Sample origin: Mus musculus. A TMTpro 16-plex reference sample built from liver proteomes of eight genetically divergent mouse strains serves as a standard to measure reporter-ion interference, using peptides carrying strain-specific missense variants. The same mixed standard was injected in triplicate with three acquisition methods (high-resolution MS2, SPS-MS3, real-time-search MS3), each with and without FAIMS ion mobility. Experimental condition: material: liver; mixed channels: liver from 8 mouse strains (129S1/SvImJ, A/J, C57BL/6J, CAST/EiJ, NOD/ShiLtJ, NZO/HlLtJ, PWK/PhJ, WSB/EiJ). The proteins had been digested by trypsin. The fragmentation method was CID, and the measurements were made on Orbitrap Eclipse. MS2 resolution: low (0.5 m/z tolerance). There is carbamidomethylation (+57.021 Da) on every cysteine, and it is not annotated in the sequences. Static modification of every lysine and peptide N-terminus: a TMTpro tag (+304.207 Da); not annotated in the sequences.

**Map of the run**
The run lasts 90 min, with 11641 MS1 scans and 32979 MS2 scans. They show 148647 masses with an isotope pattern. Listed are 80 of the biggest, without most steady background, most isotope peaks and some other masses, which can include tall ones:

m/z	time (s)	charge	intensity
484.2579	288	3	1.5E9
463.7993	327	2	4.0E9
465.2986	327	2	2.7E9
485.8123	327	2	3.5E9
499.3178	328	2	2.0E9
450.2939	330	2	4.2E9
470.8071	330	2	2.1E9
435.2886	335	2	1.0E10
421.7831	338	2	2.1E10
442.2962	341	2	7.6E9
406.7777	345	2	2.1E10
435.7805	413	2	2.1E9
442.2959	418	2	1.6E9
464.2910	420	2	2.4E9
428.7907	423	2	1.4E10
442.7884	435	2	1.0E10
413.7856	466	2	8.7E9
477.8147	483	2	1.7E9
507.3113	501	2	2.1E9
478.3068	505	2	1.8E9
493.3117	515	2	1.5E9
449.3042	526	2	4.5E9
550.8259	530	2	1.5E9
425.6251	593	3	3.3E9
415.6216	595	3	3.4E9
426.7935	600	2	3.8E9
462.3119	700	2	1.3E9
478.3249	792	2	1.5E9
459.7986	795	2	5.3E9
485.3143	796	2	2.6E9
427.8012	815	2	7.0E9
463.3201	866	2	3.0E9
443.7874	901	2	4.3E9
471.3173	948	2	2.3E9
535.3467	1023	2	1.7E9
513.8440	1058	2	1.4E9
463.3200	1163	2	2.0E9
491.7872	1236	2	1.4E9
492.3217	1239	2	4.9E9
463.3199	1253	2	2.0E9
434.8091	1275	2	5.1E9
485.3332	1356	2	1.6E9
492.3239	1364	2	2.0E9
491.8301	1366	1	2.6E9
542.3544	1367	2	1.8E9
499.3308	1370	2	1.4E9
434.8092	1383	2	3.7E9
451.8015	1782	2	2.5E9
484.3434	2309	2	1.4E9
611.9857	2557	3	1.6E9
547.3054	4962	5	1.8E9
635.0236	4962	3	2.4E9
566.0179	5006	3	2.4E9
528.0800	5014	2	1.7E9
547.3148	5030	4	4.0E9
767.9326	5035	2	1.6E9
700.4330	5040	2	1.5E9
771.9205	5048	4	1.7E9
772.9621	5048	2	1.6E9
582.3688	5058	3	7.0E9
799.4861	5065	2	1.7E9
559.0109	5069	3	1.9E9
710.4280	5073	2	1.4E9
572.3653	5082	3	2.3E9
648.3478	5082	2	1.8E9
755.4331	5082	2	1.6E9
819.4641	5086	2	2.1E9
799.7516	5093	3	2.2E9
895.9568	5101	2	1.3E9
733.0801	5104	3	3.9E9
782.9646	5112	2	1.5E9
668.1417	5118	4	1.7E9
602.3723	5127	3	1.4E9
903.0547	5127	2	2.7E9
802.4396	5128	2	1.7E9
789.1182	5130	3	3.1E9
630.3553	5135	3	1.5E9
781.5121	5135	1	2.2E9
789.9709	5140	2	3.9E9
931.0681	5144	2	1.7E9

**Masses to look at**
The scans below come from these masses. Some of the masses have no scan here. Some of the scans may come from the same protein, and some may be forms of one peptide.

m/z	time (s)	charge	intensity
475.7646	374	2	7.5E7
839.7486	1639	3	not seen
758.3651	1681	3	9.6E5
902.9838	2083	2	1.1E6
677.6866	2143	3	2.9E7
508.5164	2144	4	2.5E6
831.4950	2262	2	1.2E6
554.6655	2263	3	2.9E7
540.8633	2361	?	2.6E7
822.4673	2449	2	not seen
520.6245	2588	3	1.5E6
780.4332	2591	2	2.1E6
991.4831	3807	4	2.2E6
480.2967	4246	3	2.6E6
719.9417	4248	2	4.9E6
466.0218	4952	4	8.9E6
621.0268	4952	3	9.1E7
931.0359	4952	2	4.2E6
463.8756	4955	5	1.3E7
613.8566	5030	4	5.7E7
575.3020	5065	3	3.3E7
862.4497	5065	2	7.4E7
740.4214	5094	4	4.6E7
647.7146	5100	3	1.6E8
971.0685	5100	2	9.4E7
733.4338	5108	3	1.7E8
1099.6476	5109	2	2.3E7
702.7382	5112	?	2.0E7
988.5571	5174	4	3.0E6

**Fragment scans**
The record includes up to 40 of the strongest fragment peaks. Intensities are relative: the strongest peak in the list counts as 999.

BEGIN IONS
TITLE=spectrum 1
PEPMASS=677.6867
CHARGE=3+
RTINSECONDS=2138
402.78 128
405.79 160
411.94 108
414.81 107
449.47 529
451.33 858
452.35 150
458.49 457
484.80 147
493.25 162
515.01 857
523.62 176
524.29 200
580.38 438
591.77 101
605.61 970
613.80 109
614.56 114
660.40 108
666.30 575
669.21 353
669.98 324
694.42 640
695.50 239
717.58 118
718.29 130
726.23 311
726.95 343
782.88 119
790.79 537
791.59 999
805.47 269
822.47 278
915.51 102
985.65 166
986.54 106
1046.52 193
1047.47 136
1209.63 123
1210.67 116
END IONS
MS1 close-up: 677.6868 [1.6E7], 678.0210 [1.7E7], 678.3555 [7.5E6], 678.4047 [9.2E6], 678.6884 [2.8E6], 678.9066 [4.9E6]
Fragment matches: y1 +K 451.33, y2 +E 580.38, y3 +N 694.42, y4 +Q 822.47, y4²⁺ 411.94, y5 +Y 985.65, y5²⁺ 493.25, b5²⁺ 414.81, b6 +S 915.51, b6²⁺ 458.49, b7 +M 1046.52, b7²⁺ 523.62, b8 +Y 1209.63, b8²⁺ 605.61, b9²⁺ +Q 669.21, b10²⁺ +N 726.23, b11²⁺ +E 790.79, y4-NH3 805.47, b6-H2O²⁺ 449.47, b7-H2O²⁺ 515.01, b9-H2O²⁺ 660.40, b10-H2O²⁺ 717.58, y1 iso1 452.35, y3 iso1 695.50, y5 iso1 986.54, b7 iso1 1047.47, b8 iso1 1210.67
Possible sequences:
1) HIDSASMYQNEK | 0.99

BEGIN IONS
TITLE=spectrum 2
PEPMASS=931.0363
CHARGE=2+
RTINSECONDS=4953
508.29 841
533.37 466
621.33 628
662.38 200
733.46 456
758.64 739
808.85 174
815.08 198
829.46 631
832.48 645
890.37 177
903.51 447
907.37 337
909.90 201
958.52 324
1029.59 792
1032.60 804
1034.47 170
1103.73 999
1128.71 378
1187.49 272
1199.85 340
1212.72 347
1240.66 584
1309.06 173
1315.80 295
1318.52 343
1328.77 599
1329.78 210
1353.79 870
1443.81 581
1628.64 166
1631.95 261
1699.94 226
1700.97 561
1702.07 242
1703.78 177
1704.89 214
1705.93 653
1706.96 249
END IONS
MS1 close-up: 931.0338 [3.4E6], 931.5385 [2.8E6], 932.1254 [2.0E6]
Fragment matches: y2 +GK 508.29, y3 +L 621.33, y4 +H 758.64, y5 +A 829.46, y6 +E 958.52, y7 +A 1029.59, y8 +V 1128.71, y9 +A 1199.85, y10 +E 1328.77, y11 +D 1443.81, b2 +LD 533.37, b3 +E 662.38, b4 +A 733.46, b5 +V 832.48, b6 +A 903.51, b7 +E 1032.60, b8 +A 1103.73, b9 +H 1240.66, b10 +L 1353.79, y10 iso1 1329.78
Possible sequences:
1) LDEAVAEAHLGK | 0.99

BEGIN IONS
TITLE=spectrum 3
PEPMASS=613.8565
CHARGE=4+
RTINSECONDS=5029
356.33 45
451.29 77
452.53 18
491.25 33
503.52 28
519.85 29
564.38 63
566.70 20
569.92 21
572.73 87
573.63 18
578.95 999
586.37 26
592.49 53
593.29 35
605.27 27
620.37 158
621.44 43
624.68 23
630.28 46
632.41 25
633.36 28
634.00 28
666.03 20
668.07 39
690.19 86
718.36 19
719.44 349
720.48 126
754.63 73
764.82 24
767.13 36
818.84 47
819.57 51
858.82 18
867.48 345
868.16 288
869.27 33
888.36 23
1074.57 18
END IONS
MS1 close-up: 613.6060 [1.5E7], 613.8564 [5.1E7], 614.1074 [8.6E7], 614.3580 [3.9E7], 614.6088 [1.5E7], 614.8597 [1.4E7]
Fragment matches: y1 +K 451.29, y2 +L 564.38, y6²⁺ 519.85, y8²⁺ +QV 633.36, y9²⁺ +L 690.19, y10²⁺ +E 754.63, y12²⁺ +PE 867.48, y12³⁺ 578.95, b2 +SV 491.25, b3 +E 620.37, b4 +V 719.44, b7 +PEE 1074.57, b13²⁺ 888.36, y12-H2O³⁺ 572.73, b3 iso1 621.44, b4 iso1 720.48
Possible sequences:
1) SVEVPEELQVHSHLLK | 0.99

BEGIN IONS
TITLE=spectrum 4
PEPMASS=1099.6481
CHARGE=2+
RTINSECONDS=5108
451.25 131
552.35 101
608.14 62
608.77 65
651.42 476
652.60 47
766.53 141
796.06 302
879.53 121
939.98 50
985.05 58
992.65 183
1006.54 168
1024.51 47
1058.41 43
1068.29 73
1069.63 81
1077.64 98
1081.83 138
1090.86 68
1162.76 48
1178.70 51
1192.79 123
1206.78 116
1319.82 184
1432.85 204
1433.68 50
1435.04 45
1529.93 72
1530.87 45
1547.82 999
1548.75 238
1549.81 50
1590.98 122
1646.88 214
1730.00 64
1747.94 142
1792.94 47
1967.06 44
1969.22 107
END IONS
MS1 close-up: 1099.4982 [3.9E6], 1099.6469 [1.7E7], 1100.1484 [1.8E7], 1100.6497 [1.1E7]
Fragment matches: y1 +K 451.25, y2 +T 552.35, y3 +V 651.42, y4 +D 766.53, y5 +L 879.53, y6 +I 992.65, y8 +TV 1192.79, y10 +LE 1435.04, y11 +R 1590.98, y11²⁺ 796.06, y13 +SD 1792.94, b6 1006.54, b8 +TV 1206.78, b9 +I 1319.82, b10 +L 1432.85, b11 +D 1547.82, b12 +V 1646.88, b13 +T 1747.94, b11-H2O 1529.93, b13-H2O 1730.00, a8 1178.70, precursor-H2O²⁺ 1090.86, y3 iso1 652.60, b10 iso1 1433.68, b11 iso1 1548.75
Possible sequences:
1) TSDRLETVILDVTK | 0.99

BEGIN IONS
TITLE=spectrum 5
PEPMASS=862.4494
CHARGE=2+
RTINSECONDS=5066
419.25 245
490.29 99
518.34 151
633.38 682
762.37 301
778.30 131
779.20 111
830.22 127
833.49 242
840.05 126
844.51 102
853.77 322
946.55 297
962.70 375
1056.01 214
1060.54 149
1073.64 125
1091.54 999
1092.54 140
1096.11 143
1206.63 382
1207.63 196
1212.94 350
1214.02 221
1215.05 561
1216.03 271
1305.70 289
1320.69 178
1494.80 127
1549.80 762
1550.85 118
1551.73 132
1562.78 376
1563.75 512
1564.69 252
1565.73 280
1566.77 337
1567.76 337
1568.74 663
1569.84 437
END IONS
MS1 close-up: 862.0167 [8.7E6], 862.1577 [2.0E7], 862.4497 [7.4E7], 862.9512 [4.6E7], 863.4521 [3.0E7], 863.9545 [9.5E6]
Fragment matches: y6 778.30, y8 +AI 962.70, y9 +E 1091.54, y10 +D 1206.63, y11 +V 1305.70, b1 +N 419.25, b2 +V 518.34, b3 +D 633.38, b4 +E 762.37, b5 +A 833.49, b6 +I 946.55, b7 +N 1060.54, b9 +FI 1320.69, b11 +ND 1549.80, y9-H2O 1073.64, a2 490.29, precursor-H2O²⁺ 853.77, y9 iso1 1092.54, b11 iso1 1550.85
Possible sequences:
1) NVDEAINFINDR | 0.99

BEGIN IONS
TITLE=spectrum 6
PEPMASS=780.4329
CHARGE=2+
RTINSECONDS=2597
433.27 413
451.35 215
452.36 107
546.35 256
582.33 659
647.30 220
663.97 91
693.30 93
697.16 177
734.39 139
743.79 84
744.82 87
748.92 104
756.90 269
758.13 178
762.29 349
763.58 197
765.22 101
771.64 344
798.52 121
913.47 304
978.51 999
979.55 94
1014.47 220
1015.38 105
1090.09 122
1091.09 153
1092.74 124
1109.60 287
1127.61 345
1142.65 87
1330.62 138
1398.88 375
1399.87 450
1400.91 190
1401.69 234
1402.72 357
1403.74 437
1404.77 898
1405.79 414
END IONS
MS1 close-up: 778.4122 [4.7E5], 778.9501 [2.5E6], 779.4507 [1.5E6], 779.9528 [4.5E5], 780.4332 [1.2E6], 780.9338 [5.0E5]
Fragment matches: y1 +K 451.35, y2 +M 582.33, y5 +SED 913.47, y6 +T 1014.47, y7 +L 1127.61, b1 +Q 433.27, b2 +L 546.35, b3 +T 647.30, b4 +S 734.39, b6 +ED 978.51, b7 or y7-H2O 1109.60, precursor-H2O²⁺ 771.64, b6 iso1 979.55, y6 iso1 1015.38
Possible sequences:
1) QLTSEDMK | 0.99

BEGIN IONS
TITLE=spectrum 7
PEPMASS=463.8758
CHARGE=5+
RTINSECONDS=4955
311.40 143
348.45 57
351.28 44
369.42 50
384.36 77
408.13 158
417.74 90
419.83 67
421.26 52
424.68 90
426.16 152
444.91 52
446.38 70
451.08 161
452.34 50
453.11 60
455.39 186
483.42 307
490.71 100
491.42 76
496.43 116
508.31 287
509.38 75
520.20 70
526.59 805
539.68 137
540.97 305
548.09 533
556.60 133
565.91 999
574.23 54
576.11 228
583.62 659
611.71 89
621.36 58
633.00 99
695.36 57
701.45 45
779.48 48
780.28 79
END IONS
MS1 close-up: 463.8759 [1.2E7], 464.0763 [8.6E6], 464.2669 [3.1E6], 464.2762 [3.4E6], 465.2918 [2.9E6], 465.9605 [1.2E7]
Fragment matches: y2 +GK 508.31, y3 +L 621.36, y3²⁺ 311.40, y6²⁺ +E[+21.9819]AH 490.71, y7²⁺ +A 526.59, y8²⁺ +V 576.11, y9²⁺ +A 611.71, y9³⁺ 408.13, b1²⁺ +K 369.42, b2²⁺ +L 426.16, b3²⁺ +D 483.42, b4²⁺ +E 548.09, b5²⁺ +A 583.62, b6²⁺ +V 633.00, b9²⁺ +AE[+21.9819]A 779.48, b10³⁺ +H 565.91, y10³⁺ or y1 451.08, y2 iso1 509.38
Possible sequences:
1) KLDEAVAEAHLGK with a sodium ion in place of a proton (+21.982 Da); the site is not settled | 0.90

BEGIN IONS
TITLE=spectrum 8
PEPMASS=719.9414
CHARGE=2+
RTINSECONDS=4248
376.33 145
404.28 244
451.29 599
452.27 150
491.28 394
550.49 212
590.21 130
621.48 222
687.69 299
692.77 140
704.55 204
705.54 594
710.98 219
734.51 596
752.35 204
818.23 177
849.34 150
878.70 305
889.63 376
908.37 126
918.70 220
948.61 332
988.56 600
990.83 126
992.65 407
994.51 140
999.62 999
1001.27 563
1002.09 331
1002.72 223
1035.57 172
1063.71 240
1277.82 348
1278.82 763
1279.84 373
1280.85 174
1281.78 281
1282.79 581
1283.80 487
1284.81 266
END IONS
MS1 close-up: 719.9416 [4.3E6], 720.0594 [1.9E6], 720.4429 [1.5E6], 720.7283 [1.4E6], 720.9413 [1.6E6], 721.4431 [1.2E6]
Fragment matches: y1 +K 451.29, y2 +V 550.49, y3 +A 621.48, y4 +L 734.51, y6 +VD 948.61, y7 +D 1063.71, b1 +A 376.33, b2 +D 491.28, b3 +V 590.21, b6 +DLA 889.63, b7 +V 988.56, precursor-H2O²⁺ 710.98, y1 iso1 452.27
Possible sequences:
1) ADVDLAVK | 0.99

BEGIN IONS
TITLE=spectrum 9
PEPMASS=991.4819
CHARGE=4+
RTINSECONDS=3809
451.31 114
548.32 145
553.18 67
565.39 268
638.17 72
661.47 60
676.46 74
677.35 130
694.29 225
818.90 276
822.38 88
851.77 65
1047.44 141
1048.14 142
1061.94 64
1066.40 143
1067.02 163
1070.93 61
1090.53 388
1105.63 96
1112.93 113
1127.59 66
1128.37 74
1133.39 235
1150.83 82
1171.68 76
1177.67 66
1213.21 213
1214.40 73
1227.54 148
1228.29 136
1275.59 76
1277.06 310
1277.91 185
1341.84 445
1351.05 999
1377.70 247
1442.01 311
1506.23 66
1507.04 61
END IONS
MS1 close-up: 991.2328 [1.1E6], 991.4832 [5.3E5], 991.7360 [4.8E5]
Fragment matches: y1 +K 451.31, y2 +N 565.39, y3 +E 694.29, y5 +GA 822.38, b7 1105.63, b9 +AV 1275.59, b17²⁺ 1227.54, b18²⁺ +V 1277.06, b19²⁺ +E 1341.84, b21²⁺ +AE 1442.01, b22²⁺ +E 1506.23, y2-NH3 548.32, y3-H2O 676.46, y3-NH3 677.35, y17-H2O²⁺ 1213.21
Possible sequences:
1) EEGEQEVAVDEGSDENKVEAEEEGAENK selected as M+1 | 0.85

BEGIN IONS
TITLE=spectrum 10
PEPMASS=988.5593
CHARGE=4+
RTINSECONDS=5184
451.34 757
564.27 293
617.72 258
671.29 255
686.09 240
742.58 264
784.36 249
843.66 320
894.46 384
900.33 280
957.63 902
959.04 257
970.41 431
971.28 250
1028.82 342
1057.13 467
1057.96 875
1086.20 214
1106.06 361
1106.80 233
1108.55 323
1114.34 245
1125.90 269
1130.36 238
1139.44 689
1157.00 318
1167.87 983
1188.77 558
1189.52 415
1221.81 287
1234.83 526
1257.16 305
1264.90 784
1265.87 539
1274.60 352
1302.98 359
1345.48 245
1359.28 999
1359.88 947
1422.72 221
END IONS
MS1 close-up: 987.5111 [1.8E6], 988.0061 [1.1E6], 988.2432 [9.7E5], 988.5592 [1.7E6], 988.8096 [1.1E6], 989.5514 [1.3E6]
Fragment matches: y1 +K 451.34, y2 +L 564.27, y8 1234.83, y8²⁺ 617.72, y18²⁺ 1125.90, y19²⁺ +Q 1189.52, b6 957.63, b17²⁺ 1139.44, b18²⁺ +V 1188.77, b20²⁺ +NG 1274.60, b21²⁺ +G 1302.98, b22²⁺ +I 1359.28, b17-H2O²⁺ 1130.36
Possible sequences:
1) ILAELLPQYLDQDLYAIVNGGIPETTELLK | 0.90

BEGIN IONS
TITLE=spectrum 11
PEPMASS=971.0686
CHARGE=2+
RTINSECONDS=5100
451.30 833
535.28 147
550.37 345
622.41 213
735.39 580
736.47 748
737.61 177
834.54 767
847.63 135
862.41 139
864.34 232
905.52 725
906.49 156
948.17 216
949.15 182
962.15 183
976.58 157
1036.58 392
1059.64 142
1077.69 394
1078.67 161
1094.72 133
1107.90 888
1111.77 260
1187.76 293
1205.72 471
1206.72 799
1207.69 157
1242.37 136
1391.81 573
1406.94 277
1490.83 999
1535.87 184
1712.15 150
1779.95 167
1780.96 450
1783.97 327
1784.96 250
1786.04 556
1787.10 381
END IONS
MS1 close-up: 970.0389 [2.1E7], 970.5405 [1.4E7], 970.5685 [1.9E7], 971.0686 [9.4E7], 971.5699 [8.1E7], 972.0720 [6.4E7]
Fragment matches: y1 +K 451.30, y2 +V 550.37, y3 +W 736.47, y4 +Q 864.34, y6 +AT 1036.58, y7 +A 1107.90, y8 +V 1206.72, y10 +SI 1406.94, y11 +E 1535.87, b2 +TE 535.28, b3 +S 622.41, b4 +I 735.39, b5 +V 834.54, b6 +A 905.52, b7 +A 976.58, b8 +T 1077.69, b9 +Q 1205.72, b10 +W 1391.81, b11 +V 1490.83, b8-H2O 1059.64, b9-H2O 1187.76, precursor-H2O²⁺ 962.15, y3 iso1 737.61, b6 iso1 906.49, b8 iso1 1078.67, y8 iso1 1207.69
Possible sequences:
1) TESIVAATQWVK | 0.99

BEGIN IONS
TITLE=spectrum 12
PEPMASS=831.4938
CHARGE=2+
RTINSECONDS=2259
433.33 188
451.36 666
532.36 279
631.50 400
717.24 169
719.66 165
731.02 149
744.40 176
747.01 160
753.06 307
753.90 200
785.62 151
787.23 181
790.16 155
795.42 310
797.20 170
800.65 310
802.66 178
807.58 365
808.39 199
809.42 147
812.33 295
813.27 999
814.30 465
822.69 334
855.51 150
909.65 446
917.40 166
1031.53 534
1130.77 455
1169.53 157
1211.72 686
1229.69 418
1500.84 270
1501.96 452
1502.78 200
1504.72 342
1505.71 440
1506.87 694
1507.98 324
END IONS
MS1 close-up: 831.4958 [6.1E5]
Fragment matches: y1 +K 451.36, y4 +LQD 807.58, y6 +SH 1031.53, y7 +V 1130.77, y8 +V 1229.69, b1 +Q 433.33, b2 +V 532.36, b3 +V 631.50, b5 +SH 855.51, b8 +LQD 1211.72, precursor-H2O²⁺ 822.69, y4 iso1 808.39
Possible sequences:
1) QVVSHLQDK | 0.98

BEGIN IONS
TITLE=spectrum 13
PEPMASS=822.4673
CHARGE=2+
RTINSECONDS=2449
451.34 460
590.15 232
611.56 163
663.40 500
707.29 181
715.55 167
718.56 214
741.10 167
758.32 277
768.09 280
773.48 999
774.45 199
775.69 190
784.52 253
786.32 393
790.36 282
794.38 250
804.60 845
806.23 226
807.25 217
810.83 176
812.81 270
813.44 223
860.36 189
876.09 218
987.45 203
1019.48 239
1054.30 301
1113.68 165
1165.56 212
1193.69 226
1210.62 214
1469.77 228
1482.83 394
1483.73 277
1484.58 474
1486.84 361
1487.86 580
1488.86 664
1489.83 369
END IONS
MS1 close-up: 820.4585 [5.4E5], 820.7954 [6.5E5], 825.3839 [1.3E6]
Fragment matches: y1 +K 451.34, y6 1054.30, b3 +TAI 590.15, b4 +Q 718.56, b8 1193.69, y4-H2O 794.38, precursor-H2O²⁺ 813.44
Possible sequences:
1) TAIQNTEMK | 0.90

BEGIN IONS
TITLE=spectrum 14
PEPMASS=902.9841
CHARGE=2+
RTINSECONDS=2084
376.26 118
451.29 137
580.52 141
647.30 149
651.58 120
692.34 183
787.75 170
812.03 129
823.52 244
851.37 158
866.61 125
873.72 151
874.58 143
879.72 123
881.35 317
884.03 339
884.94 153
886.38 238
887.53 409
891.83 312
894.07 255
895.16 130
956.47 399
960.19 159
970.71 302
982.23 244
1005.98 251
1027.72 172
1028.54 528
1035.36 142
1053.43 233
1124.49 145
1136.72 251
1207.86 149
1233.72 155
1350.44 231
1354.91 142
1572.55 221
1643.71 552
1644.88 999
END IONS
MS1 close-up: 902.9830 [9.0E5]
Fragment matches: y1 +K 451.29, y2 +E 580.52, y5 +AAT 823.52, b1 +A 376.26, b6 851.37, b7 +M 982.23, b8 +A 1053.43, b9 +A 1124.49, b8-H2O 1035.36, precursor-H2O²⁺ 894.07
Possible sequences:
1) ATESSAMAATEK | 0.99

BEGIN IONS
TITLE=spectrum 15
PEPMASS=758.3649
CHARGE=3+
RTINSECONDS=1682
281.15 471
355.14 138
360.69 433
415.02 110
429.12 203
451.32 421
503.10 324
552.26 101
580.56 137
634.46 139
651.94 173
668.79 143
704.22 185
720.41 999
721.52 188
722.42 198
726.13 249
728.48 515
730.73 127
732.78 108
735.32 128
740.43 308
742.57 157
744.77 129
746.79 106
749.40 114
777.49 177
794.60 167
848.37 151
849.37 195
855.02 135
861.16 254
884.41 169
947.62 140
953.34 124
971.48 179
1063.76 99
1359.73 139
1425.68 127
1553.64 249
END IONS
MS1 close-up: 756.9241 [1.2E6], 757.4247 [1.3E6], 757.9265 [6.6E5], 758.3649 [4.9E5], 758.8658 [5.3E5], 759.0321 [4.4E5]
Fragment matches: none
Possible sequences: unassigned

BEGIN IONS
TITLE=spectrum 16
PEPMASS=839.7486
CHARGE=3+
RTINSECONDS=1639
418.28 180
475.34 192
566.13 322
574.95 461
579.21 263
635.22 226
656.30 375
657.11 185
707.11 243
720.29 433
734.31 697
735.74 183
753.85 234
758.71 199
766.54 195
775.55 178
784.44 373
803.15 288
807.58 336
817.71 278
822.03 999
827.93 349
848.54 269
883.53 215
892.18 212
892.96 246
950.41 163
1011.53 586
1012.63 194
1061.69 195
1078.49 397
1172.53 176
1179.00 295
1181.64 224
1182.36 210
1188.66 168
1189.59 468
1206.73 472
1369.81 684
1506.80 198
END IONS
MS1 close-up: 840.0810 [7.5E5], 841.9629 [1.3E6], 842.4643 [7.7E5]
Fragment matches: y7 734.31, y9 +TD 950.41, y10 +Q 1078.49, y11 +Q 1206.73, y12 +Y 1369.81, y13 +H 1506.80, y13²⁺ 753.85, b4 635.22, b6 +VN 848.54, b7 +Y 1011.53, b8²⁺ +H 574.95, b9²⁺ +Y 656.30, b10²⁺ +Q 720.29, b11²⁺ +Q 784.44, b19²⁺ 1172.53, b11-H2O²⁺ 775.55, b13-H2O²⁺ or y15-H2O²⁺ 883.53, y15²⁺ or b13²⁺ 892.18, b7 iso1 1012.63
Possible sequences:
1) SATAVNYHYQQTDSGQSSIR | 0.99

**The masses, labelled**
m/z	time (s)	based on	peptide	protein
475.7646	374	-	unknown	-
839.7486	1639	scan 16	SATAVNYHYQQTDSGQSSIR	Thnsl2
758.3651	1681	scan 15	unknown	-
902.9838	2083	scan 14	ATESSAMAATEK	a variant or close relative of Ndufa7
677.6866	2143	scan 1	HIDSASMYQNEK	Akr1c6
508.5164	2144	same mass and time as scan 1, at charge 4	HIDSASMYQNEK	Akr1c6
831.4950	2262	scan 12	QVVSHLQDK	Rdh7 (or a close relative)
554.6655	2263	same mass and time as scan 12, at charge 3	QVVSHLQDK	Rdh7 (or a close relative)
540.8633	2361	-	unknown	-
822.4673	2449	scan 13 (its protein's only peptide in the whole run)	TAIQNTEMK	Utrn (rests on one peptide)
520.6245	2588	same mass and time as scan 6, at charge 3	QLTSEDMK	Akr1c6
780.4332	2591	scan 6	QLTSEDMK	Akr1c6
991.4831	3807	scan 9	EEGEQEVAVDEGSDENKVEAEEEGAENK selected as M+1	Hmgn5
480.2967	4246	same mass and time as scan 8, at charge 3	ADVDLAVK	Aldh1b1
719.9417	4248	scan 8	ADVDLAVK	Aldh1b1
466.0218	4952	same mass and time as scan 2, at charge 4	LDEAVAEAHLGK	Ahcy
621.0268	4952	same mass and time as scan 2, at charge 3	LDEAVAEAHLGK	Ahcy
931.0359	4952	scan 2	LDEAVAEAHLGK	Ahcy
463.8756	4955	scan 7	KLDEAVAEAHLGK plus a sodium ion in place of a proton (+21.982 Da), site not determined	Ahcy
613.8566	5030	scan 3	SVEVPEELQVHSHLLK	Dhtkd1
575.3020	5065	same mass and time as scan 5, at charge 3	NVDEAINFINDR	Aldh3a2
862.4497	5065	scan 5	NVDEAINFINDR	Aldh3a2
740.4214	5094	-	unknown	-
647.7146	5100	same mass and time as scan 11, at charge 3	TESIVAATQWVK	Rdh7 (or a close relative)
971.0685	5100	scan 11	TESIVAATQWVK	Rdh7 (or a close relative)
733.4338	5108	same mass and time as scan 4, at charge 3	TSDRLETVILDVTK	Rdh7 (or a close relative)
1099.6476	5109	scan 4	TSDRLETVILDVTK	Rdh7 (or a close relative)
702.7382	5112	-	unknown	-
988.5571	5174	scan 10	ILAELLPQYLDQDLYAIVNGGIPETTELLK	Aldh3a2

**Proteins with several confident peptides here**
- Scans 1 and 6: 2 peptides of Estradiol 17 beta-dehydrogenase 5 (Akr1c6, P70694). These scans cover residues 48-59 and 287-294 of its 323 residues.
- Scans 2 and 7: 2 peptides of Adenosylhomocysteinase (Ahcy, P50247). These scans cover residues 389-401 of its 432 residues.
- Scans 4, 11 and 12: 3 peptides of Retinol dehydrogenase 7 (Rdh7, O88451). These scans cover residues 22-30 and 73-98 of its 316 residues. Each could also come from a close relative.
- Scans 5 and 10: 2 peptides of Aldehyde dehydrogenase family 3 member A2 (Aldh3a2, P47740). These scans cover residues 146-175 and 344-355 of its 484 residues.